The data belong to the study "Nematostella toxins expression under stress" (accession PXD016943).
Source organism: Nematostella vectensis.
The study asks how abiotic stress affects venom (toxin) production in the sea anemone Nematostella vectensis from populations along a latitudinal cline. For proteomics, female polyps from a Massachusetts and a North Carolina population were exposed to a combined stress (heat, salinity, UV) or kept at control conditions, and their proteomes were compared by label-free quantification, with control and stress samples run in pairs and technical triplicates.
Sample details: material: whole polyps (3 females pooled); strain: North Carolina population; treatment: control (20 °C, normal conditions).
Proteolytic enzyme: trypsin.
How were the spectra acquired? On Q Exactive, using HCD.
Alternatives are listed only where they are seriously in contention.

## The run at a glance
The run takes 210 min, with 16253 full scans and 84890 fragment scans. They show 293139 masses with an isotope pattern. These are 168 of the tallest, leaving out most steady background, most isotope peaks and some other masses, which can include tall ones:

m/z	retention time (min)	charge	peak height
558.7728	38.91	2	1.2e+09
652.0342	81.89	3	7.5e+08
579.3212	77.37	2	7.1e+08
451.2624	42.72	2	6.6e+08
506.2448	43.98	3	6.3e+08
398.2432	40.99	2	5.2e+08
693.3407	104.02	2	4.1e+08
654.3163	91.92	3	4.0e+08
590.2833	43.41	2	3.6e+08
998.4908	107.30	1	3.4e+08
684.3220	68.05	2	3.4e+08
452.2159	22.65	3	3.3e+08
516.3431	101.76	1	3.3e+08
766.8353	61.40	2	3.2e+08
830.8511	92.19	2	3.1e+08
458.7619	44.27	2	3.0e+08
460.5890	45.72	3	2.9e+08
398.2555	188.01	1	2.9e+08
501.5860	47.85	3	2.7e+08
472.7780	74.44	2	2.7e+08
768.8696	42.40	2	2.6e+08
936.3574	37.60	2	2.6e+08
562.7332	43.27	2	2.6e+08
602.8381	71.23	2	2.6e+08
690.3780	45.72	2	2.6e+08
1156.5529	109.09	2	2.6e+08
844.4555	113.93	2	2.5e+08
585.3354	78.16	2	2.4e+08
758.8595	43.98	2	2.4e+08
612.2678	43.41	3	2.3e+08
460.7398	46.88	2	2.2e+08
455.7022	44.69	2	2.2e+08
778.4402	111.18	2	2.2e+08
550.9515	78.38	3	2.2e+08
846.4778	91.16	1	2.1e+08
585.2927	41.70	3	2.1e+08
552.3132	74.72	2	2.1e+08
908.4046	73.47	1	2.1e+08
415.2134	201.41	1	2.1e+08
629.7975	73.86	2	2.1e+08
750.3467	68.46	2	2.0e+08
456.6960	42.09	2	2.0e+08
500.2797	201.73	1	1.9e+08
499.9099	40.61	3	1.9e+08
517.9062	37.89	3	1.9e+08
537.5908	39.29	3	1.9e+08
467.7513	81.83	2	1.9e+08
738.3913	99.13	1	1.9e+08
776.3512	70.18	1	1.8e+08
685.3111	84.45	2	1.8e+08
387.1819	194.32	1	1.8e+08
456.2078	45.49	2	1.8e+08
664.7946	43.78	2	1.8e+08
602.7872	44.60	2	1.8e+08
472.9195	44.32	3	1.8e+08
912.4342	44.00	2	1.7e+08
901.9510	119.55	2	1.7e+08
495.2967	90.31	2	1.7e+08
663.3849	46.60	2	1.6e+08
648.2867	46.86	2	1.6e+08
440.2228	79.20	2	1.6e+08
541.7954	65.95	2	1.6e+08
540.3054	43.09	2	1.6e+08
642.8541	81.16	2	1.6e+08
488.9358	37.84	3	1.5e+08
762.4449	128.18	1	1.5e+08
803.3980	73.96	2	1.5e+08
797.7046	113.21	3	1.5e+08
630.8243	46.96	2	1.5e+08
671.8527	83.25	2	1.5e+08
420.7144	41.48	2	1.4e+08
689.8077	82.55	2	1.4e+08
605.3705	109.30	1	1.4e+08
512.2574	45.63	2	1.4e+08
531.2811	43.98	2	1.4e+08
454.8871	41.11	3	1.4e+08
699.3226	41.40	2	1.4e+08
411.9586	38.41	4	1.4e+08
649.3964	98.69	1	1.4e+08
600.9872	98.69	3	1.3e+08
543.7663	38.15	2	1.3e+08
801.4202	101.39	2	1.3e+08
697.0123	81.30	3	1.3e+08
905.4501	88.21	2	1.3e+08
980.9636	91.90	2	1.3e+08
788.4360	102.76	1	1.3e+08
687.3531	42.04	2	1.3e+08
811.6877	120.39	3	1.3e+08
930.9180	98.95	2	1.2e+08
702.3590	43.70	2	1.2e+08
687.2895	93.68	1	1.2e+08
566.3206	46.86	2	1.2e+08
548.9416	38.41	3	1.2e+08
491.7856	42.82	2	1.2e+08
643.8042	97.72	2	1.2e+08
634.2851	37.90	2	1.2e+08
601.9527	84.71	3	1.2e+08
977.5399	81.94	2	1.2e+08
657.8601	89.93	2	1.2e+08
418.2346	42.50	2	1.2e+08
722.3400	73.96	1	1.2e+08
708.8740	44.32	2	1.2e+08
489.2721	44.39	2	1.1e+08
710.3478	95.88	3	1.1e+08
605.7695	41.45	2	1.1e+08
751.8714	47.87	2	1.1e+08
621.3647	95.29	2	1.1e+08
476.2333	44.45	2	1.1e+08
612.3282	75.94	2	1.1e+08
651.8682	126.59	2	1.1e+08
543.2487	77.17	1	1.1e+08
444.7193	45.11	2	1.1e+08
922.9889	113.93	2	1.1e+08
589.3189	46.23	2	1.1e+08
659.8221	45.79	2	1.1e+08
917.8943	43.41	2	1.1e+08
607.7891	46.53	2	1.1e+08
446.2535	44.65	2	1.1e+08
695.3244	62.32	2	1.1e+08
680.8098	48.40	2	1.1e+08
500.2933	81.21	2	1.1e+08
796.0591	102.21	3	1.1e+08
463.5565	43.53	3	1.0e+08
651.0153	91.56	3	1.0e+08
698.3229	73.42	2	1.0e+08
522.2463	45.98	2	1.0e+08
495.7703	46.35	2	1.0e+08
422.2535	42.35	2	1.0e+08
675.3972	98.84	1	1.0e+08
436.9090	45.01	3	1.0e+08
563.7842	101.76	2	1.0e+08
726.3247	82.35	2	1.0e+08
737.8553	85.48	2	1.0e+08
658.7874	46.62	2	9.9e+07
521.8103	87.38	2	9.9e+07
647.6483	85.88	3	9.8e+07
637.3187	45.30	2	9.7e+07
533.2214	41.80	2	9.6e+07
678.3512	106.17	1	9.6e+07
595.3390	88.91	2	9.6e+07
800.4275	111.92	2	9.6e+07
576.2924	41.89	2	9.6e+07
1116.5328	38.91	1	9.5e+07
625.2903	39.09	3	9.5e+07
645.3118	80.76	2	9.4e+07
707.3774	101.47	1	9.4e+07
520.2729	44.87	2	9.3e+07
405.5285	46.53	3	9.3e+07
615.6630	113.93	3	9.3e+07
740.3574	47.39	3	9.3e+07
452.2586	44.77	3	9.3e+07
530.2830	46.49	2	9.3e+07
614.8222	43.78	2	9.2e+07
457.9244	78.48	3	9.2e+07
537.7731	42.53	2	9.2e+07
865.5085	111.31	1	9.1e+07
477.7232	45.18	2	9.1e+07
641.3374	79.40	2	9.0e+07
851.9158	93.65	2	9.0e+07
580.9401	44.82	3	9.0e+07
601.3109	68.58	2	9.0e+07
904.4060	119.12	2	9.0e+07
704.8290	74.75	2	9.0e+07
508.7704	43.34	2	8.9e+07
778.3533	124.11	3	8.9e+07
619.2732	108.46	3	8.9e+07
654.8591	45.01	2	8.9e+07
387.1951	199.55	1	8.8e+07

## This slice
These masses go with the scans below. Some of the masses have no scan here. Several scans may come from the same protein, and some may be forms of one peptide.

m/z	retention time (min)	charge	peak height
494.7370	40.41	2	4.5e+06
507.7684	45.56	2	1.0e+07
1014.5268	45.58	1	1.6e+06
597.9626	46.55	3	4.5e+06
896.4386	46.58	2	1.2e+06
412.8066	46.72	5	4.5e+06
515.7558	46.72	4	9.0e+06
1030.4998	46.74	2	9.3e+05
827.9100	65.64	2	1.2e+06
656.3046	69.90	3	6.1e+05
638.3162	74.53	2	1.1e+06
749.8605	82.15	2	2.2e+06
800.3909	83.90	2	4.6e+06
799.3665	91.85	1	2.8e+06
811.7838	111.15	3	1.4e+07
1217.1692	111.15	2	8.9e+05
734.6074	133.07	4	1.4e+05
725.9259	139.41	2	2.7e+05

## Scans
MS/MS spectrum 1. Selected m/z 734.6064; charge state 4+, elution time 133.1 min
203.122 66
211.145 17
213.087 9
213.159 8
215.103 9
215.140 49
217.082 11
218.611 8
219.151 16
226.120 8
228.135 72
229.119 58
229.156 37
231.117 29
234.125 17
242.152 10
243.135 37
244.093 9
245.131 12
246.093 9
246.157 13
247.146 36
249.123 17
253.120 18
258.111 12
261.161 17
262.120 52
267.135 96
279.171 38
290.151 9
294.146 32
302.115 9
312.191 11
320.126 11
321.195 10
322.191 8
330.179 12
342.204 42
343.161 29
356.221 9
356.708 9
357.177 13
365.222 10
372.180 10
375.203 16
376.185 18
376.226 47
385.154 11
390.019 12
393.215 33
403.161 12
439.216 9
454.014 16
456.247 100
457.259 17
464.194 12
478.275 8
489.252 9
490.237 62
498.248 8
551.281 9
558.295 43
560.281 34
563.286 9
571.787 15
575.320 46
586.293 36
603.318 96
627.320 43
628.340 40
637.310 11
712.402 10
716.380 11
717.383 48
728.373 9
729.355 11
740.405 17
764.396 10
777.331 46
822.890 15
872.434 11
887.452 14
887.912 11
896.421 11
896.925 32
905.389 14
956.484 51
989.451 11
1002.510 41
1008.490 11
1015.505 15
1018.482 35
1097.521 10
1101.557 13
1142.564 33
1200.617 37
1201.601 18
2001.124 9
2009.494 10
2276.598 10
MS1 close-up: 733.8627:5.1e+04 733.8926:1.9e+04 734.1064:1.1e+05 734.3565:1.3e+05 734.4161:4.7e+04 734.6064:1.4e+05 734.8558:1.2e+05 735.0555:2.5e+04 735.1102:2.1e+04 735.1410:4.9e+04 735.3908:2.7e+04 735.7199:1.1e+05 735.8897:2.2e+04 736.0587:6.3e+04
Candidates:
1. NLRDQITDWFNFDHILQGC[+57.0215]ANEAR via the M+2 peak (prob. 99%)
Protein: F5/8 type C domain-containing protein (NEMVEDRAFT_v1g243632, A7S8T3)
Identified fragments:
| m/z | ion |
|---|---|
| 228.135 | b2 |
| 246.157 | y2 |
| 375.203 | y3 |
| 560.281 | y5 |
| 571.787 | b9(2+) |
| 627.320 | b5 |
| 740.405 | b6 |
| 777.331 | y7 |
| 822.890 | y14(2+) |
| 887.912 | y15-NH3(2+) |
| 896.421 | y15(2+) |
| 896.925 | y15(2+) 13C |
| 905.389 | y8 |
| 956.484 | b8 |
| 989.451 | y16(2+) |
| 1018.482 | y9 |
| 1142.564 | b9 |

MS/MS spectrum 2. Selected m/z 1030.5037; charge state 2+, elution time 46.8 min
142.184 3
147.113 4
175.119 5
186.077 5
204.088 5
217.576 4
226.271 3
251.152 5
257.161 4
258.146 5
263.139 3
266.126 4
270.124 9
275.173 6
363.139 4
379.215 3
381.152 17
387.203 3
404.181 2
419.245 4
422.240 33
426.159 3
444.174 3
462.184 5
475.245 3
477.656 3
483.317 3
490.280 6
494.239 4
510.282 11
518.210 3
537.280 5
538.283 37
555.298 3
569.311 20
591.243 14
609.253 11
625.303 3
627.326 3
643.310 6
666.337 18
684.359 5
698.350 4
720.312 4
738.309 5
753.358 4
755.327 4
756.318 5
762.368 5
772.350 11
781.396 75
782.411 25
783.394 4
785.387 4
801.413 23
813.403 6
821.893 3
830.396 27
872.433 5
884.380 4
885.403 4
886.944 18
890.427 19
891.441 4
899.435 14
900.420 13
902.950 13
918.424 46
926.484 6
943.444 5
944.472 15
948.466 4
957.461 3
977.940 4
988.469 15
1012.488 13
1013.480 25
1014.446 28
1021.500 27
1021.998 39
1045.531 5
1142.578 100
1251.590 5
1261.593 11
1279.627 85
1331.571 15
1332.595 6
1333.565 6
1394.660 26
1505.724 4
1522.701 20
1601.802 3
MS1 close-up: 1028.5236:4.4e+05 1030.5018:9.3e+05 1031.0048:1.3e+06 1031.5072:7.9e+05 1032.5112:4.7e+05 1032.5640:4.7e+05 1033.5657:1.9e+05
Candidates:
1. WTIHQDHPTYPGHARPF (prob. 99%)
Protein: Amidohydrolase 3 domain-containing protein (NEMVEDRAFT_v1g240952, A7RVE0)
Identified fragments:
| m/z | ion |
|---|---|
| 251.152 | int IH |
| 263.139 | y2 |
| 266.126 | int HQ |
| 270.124 | b2-H2O |
| 381.152 | int HQD |
| 419.245 | y3 |
| 490.280 | y4 |
| 494.239 | int IHQD |
| 510.282 | a4 |
| 518.210 | int HQDH |
| 538.283 | b4 |
| 627.326 | y5 |
| 666.337 | b5 |
| 684.359 | y6 |
| 753.358 | y13-NH3(2+) |
| 781.396 | y7 |
| 821.893 | y14-NH3(2+) |
| 830.396 | y14(2+) |
| 886.944 | y15(2+) |
| 890.427 | b15-H2O(2+) |
| 899.435 | b15(2+) |
| 900.420 | b7-H2O |
| 918.424 | b7 |
| 944.472 | y8 |
| 1021.500 | p-H2O(2+) |
| 1021.998 | p-NH3(2+) |
| 1045.531 | y9 |
| 1142.578 | y10 |
| 1261.593 | b10-H2O |
| 1279.627 | y11 |
| 1394.660 | y12 |
| 1522.701 | y13 |

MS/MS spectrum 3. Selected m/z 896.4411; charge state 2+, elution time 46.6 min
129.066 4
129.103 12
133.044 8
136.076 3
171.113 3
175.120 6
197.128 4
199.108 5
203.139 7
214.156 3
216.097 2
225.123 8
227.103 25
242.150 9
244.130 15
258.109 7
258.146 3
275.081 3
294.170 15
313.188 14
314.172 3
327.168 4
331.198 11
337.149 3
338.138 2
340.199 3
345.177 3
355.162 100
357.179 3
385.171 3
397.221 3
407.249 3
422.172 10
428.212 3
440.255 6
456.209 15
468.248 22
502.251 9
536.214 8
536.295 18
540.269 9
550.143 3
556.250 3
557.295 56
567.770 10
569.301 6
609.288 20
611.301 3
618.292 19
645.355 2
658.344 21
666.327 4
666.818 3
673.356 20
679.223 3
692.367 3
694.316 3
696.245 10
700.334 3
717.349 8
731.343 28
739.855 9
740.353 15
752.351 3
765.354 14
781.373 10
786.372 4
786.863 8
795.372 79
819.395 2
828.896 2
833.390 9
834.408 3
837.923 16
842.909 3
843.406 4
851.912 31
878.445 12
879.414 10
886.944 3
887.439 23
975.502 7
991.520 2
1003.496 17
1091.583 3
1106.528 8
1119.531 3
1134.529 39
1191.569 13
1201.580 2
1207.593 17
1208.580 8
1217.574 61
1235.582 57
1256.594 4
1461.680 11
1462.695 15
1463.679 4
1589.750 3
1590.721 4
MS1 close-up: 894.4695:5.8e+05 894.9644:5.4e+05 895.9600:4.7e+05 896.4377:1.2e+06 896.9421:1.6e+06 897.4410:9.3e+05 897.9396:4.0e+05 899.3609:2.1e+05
Candidates:
1. HRIEHC[+57.0215]GLMTPEQIA (prob. 99%)
Protein: Amidohydrolase 3 domain-containing protein (NEMVEDRAFT_v1g240952, A7RVE0)
Identified fragments:
| m/z | ion |
|---|---|
| 133.044 | C(cam) immonium |
| 171.113 | int GL |
| 199.108 | int TP |
| 203.139 | y2 |
| 214.156 | int QI-CO |
| 227.103 | int PE |
| 242.150 | int QI |
| 258.109 | int EQ |
| 294.170 | b2 |
| 313.188 | y3-H2O |
| 314.172 | y3-NH3 |
| 331.198 | y3 |
| 337.149 | int PEQ-H2O |
| 355.162 | int PEQ |
| 407.249 | b3 |
| 456.209 | int TPEQ |
| 468.248 | int PEQI |
| 502.251 | b8(2+) |
| 536.295 | b4 |
| 540.269 | y5-NH3 |
| 557.295 | y5 |
| 567.770 | b9(2+) |
| 609.288 | b10-H2O(2+) |
| 618.292 | b10(2+) |
| 658.344 | y6 |
| 666.818 | b11(2+) |
| 673.356 | b5 |
| 731.343 | b12(2+) |
| 786.372 | b13-H2O(2+) |
| 786.863 | b13-NH3(2+) |
| 795.372 | b13(2+) |
| 819.395 | y14-NH3(2+) |
| 833.390 | b6 |
| 842.909 | b14-H2O(2+) |
| 843.406 | b14-NH3(2+) |
| 851.912 | b14(2+) |
| 887.439 | p-H2O(2+) |
| 975.502 | a8 |
| 1003.496 | b8 |
| 1119.531 | y10 |
| 1134.529 | b9 |
| 1207.593 | a10 |
| 1217.574 | b10-H2O |
| 1235.582 | b10 |
| 1256.594 | y11 |
| 1461.680 | b12 |
| 1462.695 | b12 13C |
| 1589.750 | b13 |

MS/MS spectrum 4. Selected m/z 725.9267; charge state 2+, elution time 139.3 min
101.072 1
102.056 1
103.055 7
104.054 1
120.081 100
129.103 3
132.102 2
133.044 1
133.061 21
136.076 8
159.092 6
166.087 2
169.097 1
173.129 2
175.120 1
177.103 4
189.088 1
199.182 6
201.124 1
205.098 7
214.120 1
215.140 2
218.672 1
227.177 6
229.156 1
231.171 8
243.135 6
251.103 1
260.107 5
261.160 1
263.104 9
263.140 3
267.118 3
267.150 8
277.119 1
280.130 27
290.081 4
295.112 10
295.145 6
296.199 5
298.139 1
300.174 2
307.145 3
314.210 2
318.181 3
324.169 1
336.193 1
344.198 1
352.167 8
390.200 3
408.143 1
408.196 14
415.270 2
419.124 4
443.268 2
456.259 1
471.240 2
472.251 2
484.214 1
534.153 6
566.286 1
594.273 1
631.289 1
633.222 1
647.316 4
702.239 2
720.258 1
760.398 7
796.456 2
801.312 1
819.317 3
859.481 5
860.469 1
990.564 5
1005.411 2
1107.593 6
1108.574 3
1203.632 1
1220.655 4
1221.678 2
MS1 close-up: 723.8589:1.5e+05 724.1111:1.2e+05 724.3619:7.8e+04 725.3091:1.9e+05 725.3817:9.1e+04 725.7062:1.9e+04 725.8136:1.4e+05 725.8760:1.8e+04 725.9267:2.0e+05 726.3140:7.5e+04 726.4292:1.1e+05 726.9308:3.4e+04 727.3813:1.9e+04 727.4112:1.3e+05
Candidates:
1. ILSFPPPPSNGLVL (prob. 80%)
2. other (prob. 20%)
Protein: Amidohydrolase 3 domain-containing protein (NEMVEDRAFT_v1g240952, A7RVE0), if the peptide is right
Identified fragments:
| m/z | ion |
|---|---|
| 120.081 | F immonium |
| 132.102 | y1 |
| 199.182 | a2 |
| 227.177 | b2 |
| 231.171 | y2 |
| 296.199 | b3-H2O |
| 314.210 | b3 |
| 443.268 | b4-H2O |
| 796.456 | y8 |
| 990.564 | y10 |
| 1107.593 | b11 |
| 1203.632 | b12-NH3 |
| 1220.655 | b12 |

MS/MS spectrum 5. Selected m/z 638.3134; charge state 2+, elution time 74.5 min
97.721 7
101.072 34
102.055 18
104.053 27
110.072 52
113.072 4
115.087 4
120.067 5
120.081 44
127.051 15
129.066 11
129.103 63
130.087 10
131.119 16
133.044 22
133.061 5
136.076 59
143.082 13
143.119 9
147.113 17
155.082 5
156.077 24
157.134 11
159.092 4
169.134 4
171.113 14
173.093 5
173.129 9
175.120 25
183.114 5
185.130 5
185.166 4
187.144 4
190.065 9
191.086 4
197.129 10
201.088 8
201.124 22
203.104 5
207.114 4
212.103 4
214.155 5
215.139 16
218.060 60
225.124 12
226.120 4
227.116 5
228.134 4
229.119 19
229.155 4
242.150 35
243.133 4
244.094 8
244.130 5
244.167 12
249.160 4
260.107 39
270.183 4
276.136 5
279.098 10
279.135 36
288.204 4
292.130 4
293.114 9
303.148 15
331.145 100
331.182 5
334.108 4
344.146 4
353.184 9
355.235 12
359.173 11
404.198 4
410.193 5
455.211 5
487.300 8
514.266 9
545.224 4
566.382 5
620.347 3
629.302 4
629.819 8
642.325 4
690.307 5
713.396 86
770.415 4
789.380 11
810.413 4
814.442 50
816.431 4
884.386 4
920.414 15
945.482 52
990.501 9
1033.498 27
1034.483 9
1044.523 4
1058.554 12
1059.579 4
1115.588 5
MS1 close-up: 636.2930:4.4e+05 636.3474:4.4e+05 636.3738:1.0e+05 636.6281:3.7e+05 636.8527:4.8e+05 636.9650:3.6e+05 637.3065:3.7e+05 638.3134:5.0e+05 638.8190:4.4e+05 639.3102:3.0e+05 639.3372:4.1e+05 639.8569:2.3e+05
Candidates:
1. C[+57.0215]GLMTPEQIAR (prob. 90%)
Protein: Amidohydrolase 3 domain-containing protein (NEMVEDRAFT_v1g240952, A7RVE0)
Identified fragments:
| m/z | ion |
|---|---|
| 101.072 | Q immonium |
| 102.055 | E immonium |
| 104.053 | M immonium |
| 133.044 | a1 |
| 175.120 | y1 |
| 190.065 | a2 |
| 218.060 | b2 |
| 303.148 | a3 |
| 331.145 | b3 |
| 487.300 | y4 |
| 545.224 | b5-H2O |
| 629.302 | p-H2O(2+) |
| 713.396 | y6 |
| 814.442 | y7 |
| 945.482 | y8 |
| 1115.588 | y10 |

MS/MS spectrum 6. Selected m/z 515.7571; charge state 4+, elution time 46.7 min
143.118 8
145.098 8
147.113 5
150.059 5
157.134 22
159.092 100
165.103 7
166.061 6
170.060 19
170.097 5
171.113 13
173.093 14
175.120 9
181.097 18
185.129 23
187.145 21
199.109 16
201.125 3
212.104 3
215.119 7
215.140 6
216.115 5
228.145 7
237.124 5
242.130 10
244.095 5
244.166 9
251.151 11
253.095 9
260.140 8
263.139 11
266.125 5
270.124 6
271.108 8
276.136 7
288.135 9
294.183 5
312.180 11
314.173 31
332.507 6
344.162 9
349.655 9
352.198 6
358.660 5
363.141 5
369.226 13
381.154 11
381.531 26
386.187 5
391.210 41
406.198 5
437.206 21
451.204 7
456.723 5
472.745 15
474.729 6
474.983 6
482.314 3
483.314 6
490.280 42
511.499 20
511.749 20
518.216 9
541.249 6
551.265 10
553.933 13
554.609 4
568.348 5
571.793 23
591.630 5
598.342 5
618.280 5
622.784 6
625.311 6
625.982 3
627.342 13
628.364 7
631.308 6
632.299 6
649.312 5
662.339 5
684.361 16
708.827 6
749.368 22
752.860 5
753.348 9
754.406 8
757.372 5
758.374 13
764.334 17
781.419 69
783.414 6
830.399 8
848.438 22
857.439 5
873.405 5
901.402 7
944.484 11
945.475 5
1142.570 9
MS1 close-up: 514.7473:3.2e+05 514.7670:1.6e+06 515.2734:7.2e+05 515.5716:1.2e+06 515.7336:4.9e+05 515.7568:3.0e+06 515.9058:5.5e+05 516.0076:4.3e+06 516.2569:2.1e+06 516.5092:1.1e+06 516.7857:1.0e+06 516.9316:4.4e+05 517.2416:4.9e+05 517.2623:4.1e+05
The same neutral mass as scan 2, in a different charge state and at about the same time. Shared peaks include scan 2's y2, y4, y6, y8, y10 and y14(2+).
Candidates:
1. WTIHQDHPTYPGHARPF (prob. 99%)
Protein: Amidohydrolase 3 domain-containing protein (NEMVEDRAFT_v1g240952, A7RVE0)
Identified fragments:
| m/z | ion |
|---|---|
| 159.092 | W immonium |
| 171.113 | int PT-CO |
| 181.097 | int PT-H2O |
| 187.145 | int TI-CO |
| 199.109 | int PT |
| 215.140 | int TI |
| 228.145 | int AR |
| 244.095 | int QD |
| 251.151 | int IH |
| 253.095 | int DH |
| 260.140 | a2 |
| 263.139 | y2 |
| 266.125 | int HQ |
| 270.124 | b2-H2O |
| 288.135 | b2 |
| 314.173 | y5(2+) |
| 352.198 | int TIH |
| 381.154 | int HQD |
| 381.531 | y10(3+) |
| 391.210 | y7(2+) |
| 451.204 | b7-NH3(2+) |
| 472.745 | y8(2+) |
| 490.280 | y4 |
| 511.499 | p-NH3(4+) |
| 511.749 | p-NH3(4+) 13C |
| 518.216 | int HQDH |
| 553.933 | y14(3+) |
| 571.793 | y10(2+) |
| 591.630 | y15(3+) |
| 625.311 | y16(3+) |
| 627.342 | y5 |
| 631.308 | y11-H2O(2+) |
| 649.312 | b5-NH3 |
| 684.361 | y6 |
| 708.827 | b12-NH3(2+) |
| 752.860 | y13-H2O(2+) |
| 753.348 | y13-NH3(2+) |
| 764.334 | b6-NH3 |
| 781.419 | y7 |
| 830.399 | y14(2+) |
| 901.402 | b7-NH3 |
| 944.484 | y8 |
| 1142.570 | y10 |

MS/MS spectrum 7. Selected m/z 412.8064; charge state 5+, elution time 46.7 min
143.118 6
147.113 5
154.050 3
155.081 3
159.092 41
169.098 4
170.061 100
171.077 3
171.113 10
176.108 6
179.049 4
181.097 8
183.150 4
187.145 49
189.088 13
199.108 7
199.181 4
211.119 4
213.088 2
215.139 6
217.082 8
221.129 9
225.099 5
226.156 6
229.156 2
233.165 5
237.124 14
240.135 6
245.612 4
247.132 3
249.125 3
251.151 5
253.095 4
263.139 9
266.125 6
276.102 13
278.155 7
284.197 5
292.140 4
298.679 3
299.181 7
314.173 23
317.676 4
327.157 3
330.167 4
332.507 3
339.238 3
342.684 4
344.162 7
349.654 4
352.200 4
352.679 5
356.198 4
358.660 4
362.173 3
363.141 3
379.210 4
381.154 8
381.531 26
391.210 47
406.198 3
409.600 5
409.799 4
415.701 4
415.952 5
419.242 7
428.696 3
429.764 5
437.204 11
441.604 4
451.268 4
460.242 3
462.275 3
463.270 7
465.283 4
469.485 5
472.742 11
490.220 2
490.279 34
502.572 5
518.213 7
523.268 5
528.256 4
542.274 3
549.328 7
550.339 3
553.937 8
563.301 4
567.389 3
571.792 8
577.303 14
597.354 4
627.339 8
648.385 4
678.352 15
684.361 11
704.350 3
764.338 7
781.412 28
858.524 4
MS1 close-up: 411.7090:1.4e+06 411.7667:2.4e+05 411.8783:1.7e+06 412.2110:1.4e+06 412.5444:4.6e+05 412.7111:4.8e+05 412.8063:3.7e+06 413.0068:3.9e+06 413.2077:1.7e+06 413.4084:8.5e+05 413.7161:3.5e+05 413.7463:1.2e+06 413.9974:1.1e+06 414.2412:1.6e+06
The same neutral mass as scan 2, in a different charge state and at about the same time. Recurring here: scan 2's y2, y3, y4, y5, y6 and y7.
Candidates:
1. WTIHQDHPTYPGHARPF (prob. 99%)
Protein: Amidohydrolase 3 domain-containing protein (NEMVEDRAFT_v1g240952, A7RVE0)
Identified fragments:
| m/z | ion |
|---|---|
| 159.092 | W immonium |
| 263.139 | y2 |
| 266.125 | int GHA |
| 292.140 | int PGH |
| 314.173 | y5(2+) |
| 342.684 | y6(2+) |
| 344.162 | int PTY-H2O |
| 352.200 | int TIH |
| 362.173 | int PTY |
| 379.210 | int IHQ |
| 381.154 | int HQD |
| 381.531 | y10(3+) |
| 391.210 | y7(2+) |
| 419.242 | y3 |
| 472.742 | y8(2+) |
| 490.279 | y4 |
| 518.213 | int HQDH |
| 523.268 | y9(2+) |
| 553.937 | y14(3+) |
| 571.792 | y10(2+) |
| 627.339 | y5 |
| 684.361 | y6 |
| 764.338 | b6-NH3 |
| 781.412 | y7 |

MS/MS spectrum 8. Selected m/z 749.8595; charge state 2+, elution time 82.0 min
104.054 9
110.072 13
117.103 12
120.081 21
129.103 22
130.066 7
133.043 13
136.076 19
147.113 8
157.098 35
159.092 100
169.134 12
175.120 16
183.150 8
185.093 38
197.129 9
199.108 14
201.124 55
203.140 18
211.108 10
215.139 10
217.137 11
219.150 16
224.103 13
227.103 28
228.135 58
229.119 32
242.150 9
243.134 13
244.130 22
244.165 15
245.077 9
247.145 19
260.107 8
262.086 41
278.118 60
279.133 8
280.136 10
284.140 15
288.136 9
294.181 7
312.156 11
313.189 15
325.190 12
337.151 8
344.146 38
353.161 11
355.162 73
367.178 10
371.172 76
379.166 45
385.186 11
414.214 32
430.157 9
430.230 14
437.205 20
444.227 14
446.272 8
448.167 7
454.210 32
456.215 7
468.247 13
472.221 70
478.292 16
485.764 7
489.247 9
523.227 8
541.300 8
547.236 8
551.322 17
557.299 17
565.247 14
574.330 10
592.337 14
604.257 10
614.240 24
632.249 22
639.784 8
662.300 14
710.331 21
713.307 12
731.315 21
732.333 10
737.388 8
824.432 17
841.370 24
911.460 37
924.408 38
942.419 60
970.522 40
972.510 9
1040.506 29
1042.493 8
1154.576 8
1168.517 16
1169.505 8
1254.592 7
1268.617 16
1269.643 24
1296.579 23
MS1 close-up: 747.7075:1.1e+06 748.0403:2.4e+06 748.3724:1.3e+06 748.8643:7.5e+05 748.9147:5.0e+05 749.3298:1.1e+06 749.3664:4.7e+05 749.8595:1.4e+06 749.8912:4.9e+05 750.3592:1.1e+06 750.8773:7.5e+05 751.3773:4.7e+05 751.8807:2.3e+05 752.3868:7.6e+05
Relative to scan 3, this peptide measures about 293.16 Da lighter. The peaks in common include scan 3's y2 and y5. Shifted by that mass: scan 3's b4 to 243.134 (b2 here), b8 to 710.331 (b6 here), b9 to 841.370 (b7 here), b10 to 942.419 (b8 here), b12 to 1168.517 (b10 here).
Candidates:
1. IEHC[+57.0215]GLMTPEQIA (prob. 80%)
2. other (prob. 20%)
Protein: Amidohydrolase 3 domain-containing protein (NEMVEDRAFT_v1g240952, A7RVE0), if the peptide is right
Identified fragments:
| m/z | ion |
|---|---|
| 104.054 | M immonium |
| 110.072 | H immonium |
| 133.043 | C(cam) immonium |
| 203.140 | y2 |
| 215.139 | a2 |
| 243.134 | b2 |
| 313.189 | y3-H2O |
| 557.299 | y5 |
| 639.784 | b11-H2O(2+) |
| 710.331 | b6 |
| 841.370 | b7 |
| 924.408 | b8-H2O |
| 942.419 | b8 |
| 1168.517 | b10 |
| 1296.579 | b11 |

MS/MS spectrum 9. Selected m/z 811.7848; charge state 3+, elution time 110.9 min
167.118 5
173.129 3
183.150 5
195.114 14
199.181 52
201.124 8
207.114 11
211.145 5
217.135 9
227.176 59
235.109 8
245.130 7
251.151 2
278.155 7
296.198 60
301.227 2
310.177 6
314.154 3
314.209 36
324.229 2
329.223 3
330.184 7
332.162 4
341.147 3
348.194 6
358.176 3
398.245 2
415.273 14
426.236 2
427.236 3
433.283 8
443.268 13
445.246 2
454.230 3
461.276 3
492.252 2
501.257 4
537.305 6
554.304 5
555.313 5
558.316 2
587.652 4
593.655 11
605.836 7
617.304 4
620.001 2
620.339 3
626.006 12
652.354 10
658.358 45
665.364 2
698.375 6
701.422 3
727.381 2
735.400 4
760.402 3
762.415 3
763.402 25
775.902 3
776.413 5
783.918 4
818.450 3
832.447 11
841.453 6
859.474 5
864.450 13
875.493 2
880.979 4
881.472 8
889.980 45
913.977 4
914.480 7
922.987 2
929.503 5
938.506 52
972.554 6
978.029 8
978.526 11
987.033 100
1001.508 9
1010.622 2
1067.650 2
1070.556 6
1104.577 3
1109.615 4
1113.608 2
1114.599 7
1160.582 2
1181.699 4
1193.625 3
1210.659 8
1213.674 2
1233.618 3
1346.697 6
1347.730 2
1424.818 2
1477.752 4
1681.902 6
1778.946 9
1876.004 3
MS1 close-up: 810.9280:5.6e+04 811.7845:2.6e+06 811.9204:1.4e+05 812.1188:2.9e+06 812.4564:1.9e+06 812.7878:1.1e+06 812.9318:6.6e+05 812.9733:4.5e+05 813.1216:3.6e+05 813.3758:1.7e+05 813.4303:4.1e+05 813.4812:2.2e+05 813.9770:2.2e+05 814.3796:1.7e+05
Candidates:
1. ILSFPPPPSNGLVLHTPENLYK (prob. 99%)
Protein: Amidohydrolase 3 domain-containing protein (NEMVEDRAFT_v1g240952, A7RVE0)
Identified fragments:
| m/z | ion |
|---|---|
| 167.118 | int PP-CO |
| 173.129 | int LS-CO |
| 195.114 | int PP |
| 199.181 | a2 |
| 201.124 | int LS |
| 207.114 | int SF-CO |
| 217.135 | int FP-CO |
| 227.176 | b2 |
| 235.109 | int SF |
| 245.130 | int FP |
| 251.151 | int LH |
| 296.198 | b3-H2O |
| 310.177 | y2 |
| 314.209 | b3 |
| 330.184 | int LSF-H2O |
| 332.162 | int SFP |
| 341.147 | int PEN |
| 348.194 | int LSF |
| 433.283 | a4 |
| 443.268 | b4-H2O |
| 445.246 | int LSFP |
| 454.230 | int PENL |
| 461.276 | b4 |
| 492.252 | y8-H2O(2+) |
| 501.257 | y8(2+) |
| 537.305 | y4 |
| 763.402 | y6 |
| 783.918 | y14-H2O(2+) |
| 832.447 | y15-H2O(2+) |
| 841.453 | y15(2+) |
| 864.450 | y7 |
| 875.493 | b17-H2O(2+) |
| 880.979 | y16-H2O(2+) |
| 881.472 | y16-NH3(2+) |
| 889.980 | y16(2+) |
| 929.503 | y17-H2O(2+) |
| 938.506 | y17(2+) |
| 978.029 | y18-H2O(2+) |
| 978.526 | y18-NH3(2+) |
| 987.033 | y18(2+) |
| 1001.508 | y8 |
| 1114.599 | y9 |
| 1681.902 | y15 |
| 1778.946 | y16 |
| 1876.004 | y17 |

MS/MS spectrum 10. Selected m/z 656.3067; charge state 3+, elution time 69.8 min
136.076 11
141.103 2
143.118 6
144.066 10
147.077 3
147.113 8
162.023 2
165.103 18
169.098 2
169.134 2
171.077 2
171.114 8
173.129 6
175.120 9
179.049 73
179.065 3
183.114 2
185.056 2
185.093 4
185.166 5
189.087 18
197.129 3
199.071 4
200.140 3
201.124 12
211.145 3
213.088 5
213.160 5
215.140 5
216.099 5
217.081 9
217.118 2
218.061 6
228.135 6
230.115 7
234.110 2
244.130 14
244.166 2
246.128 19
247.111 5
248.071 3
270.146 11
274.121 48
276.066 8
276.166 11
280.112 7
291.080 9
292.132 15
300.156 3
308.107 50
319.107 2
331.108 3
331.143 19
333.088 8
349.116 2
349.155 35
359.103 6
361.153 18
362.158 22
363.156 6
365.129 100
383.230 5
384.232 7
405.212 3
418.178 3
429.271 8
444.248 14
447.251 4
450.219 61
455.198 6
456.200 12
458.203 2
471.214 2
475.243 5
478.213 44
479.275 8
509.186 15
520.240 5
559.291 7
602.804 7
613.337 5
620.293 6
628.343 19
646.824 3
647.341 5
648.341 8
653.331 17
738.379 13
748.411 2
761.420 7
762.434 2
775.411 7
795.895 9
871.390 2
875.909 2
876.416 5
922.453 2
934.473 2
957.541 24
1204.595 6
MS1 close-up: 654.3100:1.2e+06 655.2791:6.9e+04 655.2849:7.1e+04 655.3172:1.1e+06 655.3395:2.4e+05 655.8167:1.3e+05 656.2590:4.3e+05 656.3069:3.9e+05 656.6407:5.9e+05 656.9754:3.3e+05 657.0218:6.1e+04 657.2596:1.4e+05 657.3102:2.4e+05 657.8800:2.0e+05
Candidates:
1. DTC[+57.0215]DGLTSC[+57.0215]PVIKDETR (prob. 99%)
Protein: F5/8 type C domain-containing protein (NEMVEDRAFT_v1g243632, A7S8T3)
Identified fragments:
| m/z | ion |
|---|---|
| 175.120 | y1 |
| 189.087 | a2 |
| 199.071 | b2-H2O |
| 217.081 | b2 |
| 276.166 | y2 |
| 349.116 | a3 |
| 359.103 | b3-H2O |
| 405.212 | y3 |
| 479.275 | y8(2+) |
| 520.240 | y4 |
| 559.291 | y9(2+) |
| 602.804 | y10(2+) |
| 648.341 | y5 |
| 653.331 | y11(2+) |
| 738.379 | y13(2+) |
| 761.420 | y6 |
| 795.895 | y14(2+) |
| 875.909 | y15(2+) |
| 957.541 | y8 |
| 1204.595 | y10 |

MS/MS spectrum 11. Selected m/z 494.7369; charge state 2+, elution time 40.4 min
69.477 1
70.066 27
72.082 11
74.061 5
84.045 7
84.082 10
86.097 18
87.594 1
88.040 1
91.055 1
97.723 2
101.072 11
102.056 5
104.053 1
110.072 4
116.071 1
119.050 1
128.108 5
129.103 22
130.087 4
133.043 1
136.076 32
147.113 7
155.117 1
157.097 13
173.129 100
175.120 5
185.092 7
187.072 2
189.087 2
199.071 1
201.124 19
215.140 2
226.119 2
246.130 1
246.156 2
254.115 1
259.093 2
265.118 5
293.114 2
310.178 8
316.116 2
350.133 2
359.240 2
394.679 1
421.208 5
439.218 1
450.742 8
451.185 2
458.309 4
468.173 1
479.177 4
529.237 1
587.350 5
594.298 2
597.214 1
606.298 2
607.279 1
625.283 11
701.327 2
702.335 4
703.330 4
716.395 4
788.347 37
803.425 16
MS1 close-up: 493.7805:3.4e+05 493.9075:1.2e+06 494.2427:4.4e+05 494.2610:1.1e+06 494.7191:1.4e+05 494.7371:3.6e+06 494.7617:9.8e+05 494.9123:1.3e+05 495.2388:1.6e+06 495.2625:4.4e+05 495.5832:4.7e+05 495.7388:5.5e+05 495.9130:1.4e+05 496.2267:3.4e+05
Candidates:
1. TVYGEEYK (prob. 99%)
Protein: Amidohydrolase 3 domain-containing protein (NEMVEDRAFT_v1g240952, A7RVE0)
Identified fragments:
| m/z | ion |
|---|---|
| 72.082 | V immonium |
| 74.061 | a1 |
| 84.045 | E-H2O immonium |
| 84.082 | K-NH3 immonium |
| 102.056 | E immonium |
| 129.103 | y1-H2O |
| 130.087 | y1-NH3 |
| 136.076 | Y immonium |
| 147.113 | y1 |
| 173.129 | a2 |
| 187.072 | int GE |
| 201.124 | b2 |
| 259.093 | int EE |
| 265.118 | int EY-CO |
| 293.114 | int EY |
| 310.178 | y2 |
| 316.116 | int GEE |
| 350.133 | int YGE |
| 394.679 | y6(2+) |
| 421.208 | b4 |
| 439.218 | y3 |
| 479.177 | int YGEE |
| 607.279 | y5-H2O |
| 625.283 | y5 |
| 788.347 | y6 |

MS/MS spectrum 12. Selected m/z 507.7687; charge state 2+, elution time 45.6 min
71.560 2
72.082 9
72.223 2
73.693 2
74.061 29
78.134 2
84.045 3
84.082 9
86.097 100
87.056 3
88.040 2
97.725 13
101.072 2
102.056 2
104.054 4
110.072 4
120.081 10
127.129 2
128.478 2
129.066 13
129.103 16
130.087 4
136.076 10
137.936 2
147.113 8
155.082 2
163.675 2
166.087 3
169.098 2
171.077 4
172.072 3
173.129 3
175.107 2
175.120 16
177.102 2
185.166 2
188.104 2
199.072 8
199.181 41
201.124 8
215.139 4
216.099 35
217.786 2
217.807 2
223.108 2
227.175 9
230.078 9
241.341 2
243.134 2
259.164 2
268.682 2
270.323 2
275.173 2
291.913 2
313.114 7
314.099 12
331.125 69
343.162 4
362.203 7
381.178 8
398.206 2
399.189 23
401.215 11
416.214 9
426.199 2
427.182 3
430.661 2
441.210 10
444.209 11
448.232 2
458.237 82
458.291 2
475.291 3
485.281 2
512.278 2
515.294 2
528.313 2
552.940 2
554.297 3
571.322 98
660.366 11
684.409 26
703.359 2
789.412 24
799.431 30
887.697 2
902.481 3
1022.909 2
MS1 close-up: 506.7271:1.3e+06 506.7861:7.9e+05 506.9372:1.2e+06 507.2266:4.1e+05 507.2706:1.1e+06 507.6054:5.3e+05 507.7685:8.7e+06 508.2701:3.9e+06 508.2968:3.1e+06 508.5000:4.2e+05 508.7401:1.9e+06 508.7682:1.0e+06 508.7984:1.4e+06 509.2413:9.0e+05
Candidates:
1. TNDILGPER (prob. 99%)
Protein: Amidohydrolase 3 domain-containing protein (NEMVEDRAFT_v1g240952, A7RVE0)
Identified fragments:
| m/z | ion |
|---|---|
| 74.061 | a1 |
| 84.045 | E-H2O immonium |
| 86.097 | L/I immonium |
| 87.056 | N immonium |
| 88.040 | D immonium |
| 102.056 | E immonium |
| 155.082 | int GP |
| 175.120 | y1 |
| 188.104 | a2 |
| 199.072 | b2-NH3 |
| 199.181 | int IL-CO |
| 216.099 | b2 |
| 227.175 | int IL |
| 230.078 | int ND |
| 313.114 | b3-H2O |
| 314.099 | b3-NH3 |
| 331.125 | b3 |
| 343.162 | int NDI |
| 401.215 | y3 |
| 416.214 | a4 |
| 426.199 | b4-H2O |
| 427.182 | b4-NH3 |
| 441.210 | y4-NH3 |
| 444.209 | b4 |
| 448.232 | y8-H2O(2+) |
| 458.237 | y4 |
| 554.297 | y5-NH3 |
| 571.322 | y5 |
| 684.409 | y6 |
| 799.431 | y7 |

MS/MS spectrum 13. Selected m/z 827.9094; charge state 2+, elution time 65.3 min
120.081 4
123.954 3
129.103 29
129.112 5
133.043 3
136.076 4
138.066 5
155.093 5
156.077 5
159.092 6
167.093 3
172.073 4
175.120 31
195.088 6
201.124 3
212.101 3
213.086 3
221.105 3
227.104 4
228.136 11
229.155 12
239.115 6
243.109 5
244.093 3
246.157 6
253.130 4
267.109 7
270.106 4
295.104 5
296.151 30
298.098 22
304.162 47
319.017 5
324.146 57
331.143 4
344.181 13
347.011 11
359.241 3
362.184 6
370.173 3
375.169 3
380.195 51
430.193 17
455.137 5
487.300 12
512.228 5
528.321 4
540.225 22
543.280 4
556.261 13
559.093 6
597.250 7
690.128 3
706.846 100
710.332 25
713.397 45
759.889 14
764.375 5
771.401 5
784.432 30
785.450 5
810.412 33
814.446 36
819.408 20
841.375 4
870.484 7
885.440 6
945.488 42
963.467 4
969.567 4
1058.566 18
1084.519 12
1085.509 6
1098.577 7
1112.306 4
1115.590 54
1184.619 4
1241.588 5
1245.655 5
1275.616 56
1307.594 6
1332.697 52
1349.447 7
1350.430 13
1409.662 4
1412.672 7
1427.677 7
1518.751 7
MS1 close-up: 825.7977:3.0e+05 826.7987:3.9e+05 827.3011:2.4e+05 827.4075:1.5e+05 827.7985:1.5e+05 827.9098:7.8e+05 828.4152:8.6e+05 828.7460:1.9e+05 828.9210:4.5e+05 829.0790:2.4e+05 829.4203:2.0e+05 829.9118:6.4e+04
Relative to scan 5, the neutral mass is about 379.19 Da heavier. The peaks in common include that scan's y1, y4, y6, y7, y8 and y10. Moved by the same mass: that scan's b2 to 597.250 (b5 here), b3 to 710.332 (b6 here).
Candidates:
1. IEHC[+57.0215]GLMTPEQIAR (prob. 99%)
Protein: Amidohydrolase 3 domain-containing protein (NEMVEDRAFT_v1g240952, A7RVE0)
Identified fragments:
| m/z | ion |
|---|---|
| 133.043 | C(cam) immonium |
| 175.120 | y1 |
| 227.104 | int PE |
| 239.115 | int EH-CO |
| 246.157 | y2 |
| 267.109 | int EH |
| 298.098 | int HC[+57.0215] |
| 331.143 | int C[+57.0215]GL |
| 359.241 | y3 |
| 362.184 | b3-H2O |
| 380.195 | b3 |
| 487.300 | y4 |
| 512.228 | a4 |
| 540.225 | b4 |
| 597.250 | b5 |
| 706.846 | y12(2+) |
| 710.332 | b6 |
| 713.397 | y6 |
| 814.446 | y7 |
| 841.375 | b7 |
| 945.488 | y8 |
| 1058.566 | y9 |
| 1098.577 | y10-NH3 |
| 1115.590 | y10 |
| 1275.616 | y11 |
| 1409.662 | b12 |
| 1412.672 | y12 |

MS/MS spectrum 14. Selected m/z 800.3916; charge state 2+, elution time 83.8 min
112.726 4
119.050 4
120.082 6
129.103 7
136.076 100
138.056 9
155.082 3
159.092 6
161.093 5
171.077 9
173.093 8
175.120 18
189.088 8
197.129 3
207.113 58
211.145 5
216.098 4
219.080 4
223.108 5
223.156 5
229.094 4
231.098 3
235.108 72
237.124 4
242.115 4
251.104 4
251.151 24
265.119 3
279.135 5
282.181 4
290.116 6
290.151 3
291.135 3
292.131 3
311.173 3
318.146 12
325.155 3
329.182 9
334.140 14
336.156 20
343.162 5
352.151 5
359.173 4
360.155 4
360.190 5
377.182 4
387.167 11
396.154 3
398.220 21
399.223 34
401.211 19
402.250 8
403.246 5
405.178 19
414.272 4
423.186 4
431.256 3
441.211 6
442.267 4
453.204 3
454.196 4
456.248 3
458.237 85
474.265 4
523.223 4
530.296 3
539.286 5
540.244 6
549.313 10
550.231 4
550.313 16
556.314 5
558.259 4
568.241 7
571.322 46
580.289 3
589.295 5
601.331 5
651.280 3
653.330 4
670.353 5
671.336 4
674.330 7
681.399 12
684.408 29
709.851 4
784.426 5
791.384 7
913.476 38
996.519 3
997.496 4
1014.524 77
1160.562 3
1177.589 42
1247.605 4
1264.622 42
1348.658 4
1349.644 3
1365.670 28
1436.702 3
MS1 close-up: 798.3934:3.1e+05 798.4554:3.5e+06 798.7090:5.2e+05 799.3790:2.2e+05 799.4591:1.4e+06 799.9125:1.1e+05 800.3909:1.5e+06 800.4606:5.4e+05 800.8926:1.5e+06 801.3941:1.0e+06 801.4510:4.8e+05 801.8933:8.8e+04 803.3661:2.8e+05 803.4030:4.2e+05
Compared with scan 12, this peptide measures about 585.25 Da heavier. Recurring here: that scan's y1, y3, y4, y5 and y6.
Candidates:
1. YATSYTNDILGPER (prob. 99%)
Protein: Amidohydrolase 3 domain-containing protein (NEMVEDRAFT_v1g240952, A7RVE0)
Identified fragments:
| m/z | ion |
|---|---|
| 136.076 | Y immonium |
| 155.082 | int GP |
| 161.093 | int TS-CO |
| 171.077 | int TS-H2O |
| 173.093 | int AT |
| 175.120 | y1 |
| 189.088 | int TS |
| 207.113 | a2 |
| 216.098 | int TN |
| 223.108 | int SY-CO |
| 235.108 | b2 |
| 237.124 | int YT-CO |
| 251.104 | int SY |
| 265.119 | int YT |
| 318.146 | b3-H2O |
| 334.140 | int TSY-H2O |
| 336.156 | b3 |
| 343.162 | int NDI |
| 352.151 | int TSY |
| 399.223 | int DILG |
| 401.211 | y3 |
| 405.178 | b4-H2O |
| 423.186 | b4 |
| 441.211 | y4-NH3 |
| 456.248 | int NDIL |
| 458.237 | y4 |
| 568.241 | b5-H2O |
| 571.322 | y5 |
| 580.289 | y10-H2O(2+) |
| 589.295 | y10(2+) |
| 674.330 | y12-H2O(2+) |
| 684.408 | y6 |
| 709.851 | y13-H2O(2+) |
| 791.384 | p-H2O(2+) |
| 913.476 | y8 |
| 996.519 | y9-H2O |
| 997.496 | y9-NH3 |
| 1014.524 | y9 |
| 1160.562 | y10-NH3 |
| 1177.589 | y10 |
| 1247.605 | y11-NH3 |
| 1264.622 | y11 |
| 1365.670 | y12 |
| 1436.702 | y13 |

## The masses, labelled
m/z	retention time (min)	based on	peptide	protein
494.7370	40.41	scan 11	TVYGEEYK	Amidohydrolase 3 domain-containing protein (A7RVE0)
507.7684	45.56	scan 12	TNDILGPER	Amidohydrolase 3 domain-containing protein (A7RVE0)
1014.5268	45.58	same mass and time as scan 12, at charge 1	TNDILGPER	Amidohydrolase 3 domain-containing protein (A7RVE0)
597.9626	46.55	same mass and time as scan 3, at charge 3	HRIEHC[+57.0215]GLMTPEQIA	Amidohydrolase 3 domain-containing protein (A7RVE0)
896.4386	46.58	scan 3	HRIEHC[+57.0215]GLMTPEQIA	Amidohydrolase 3 domain-containing protein (A7RVE0)
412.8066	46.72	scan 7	WTIHQDHPTYPGHARPF	Amidohydrolase 3 domain-containing protein (A7RVE0)
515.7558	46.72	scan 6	WTIHQDHPTYPGHARPF	Amidohydrolase 3 domain-containing protein (A7RVE0)
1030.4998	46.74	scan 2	WTIHQDHPTYPGHARPF	Amidohydrolase 3 domain-containing protein (A7RVE0)
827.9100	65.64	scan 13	IEHC[+57.0215]GLMTPEQIAR	Amidohydrolase 3 domain-containing protein (A7RVE0)
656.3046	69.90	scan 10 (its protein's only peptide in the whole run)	DTC[+57.0215]DGLTSC[+57.0215]PVIKDETR	F5/8 type C domain-containing protein (A7S8T3) (rests on one peptide)
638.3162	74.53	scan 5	C[+57.0215]GLMTPEQIAR	Amidohydrolase 3 domain-containing protein (A7RVE0)
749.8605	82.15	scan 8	IEHC[+57.0215]GLMTPEQIA (uncertain)	Amidohydrolase 3 domain-containing protein (A7RVE0), if the peptide is right
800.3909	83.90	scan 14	YATSYTNDILGPER	Amidohydrolase 3 domain-containing protein (A7RVE0)
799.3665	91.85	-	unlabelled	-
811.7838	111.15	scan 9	ILSFPPPPSNGLVLHTPENLYK	Amidohydrolase 3 domain-containing protein (A7RVE0)
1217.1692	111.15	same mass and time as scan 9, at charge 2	ILSFPPPPSNGLVLHTPENLYK	Amidohydrolase 3 domain-containing protein (A7RVE0)
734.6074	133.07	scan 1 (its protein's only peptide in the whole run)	NLRDQITDWFNFDHILQGC[+57.0215]ANEAR via the M+2 peak	F5/8 type C domain-containing protein (A7S8T3) (rests on one peptide)
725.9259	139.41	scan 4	ILSFPPPPSNGLVL (uncertain)	Amidohydrolase 3 domain-containing protein (A7RVE0), if the peptide is right

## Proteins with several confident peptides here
- Scans 1 and 10: 2 peptides of F5/8 type C domain-containing protein (NEMVEDRAFT_v1g243632, A7S8T3). These scans cover residues 110-126 and 224-247 of its 522 residues.
- Scans 2, 3, 5, 6, 7, 9, 11, 12, 13 and 14: 8 peptides of Amidohydrolase 3 domain-containing protein (NEMVEDRAFT_v1g240952, A7RVE0). These scans cover residues 320-341, 385-400, 418-431, 448-464 and 481-488 of its 572 residues. Scans 4 and 8 may belong here too.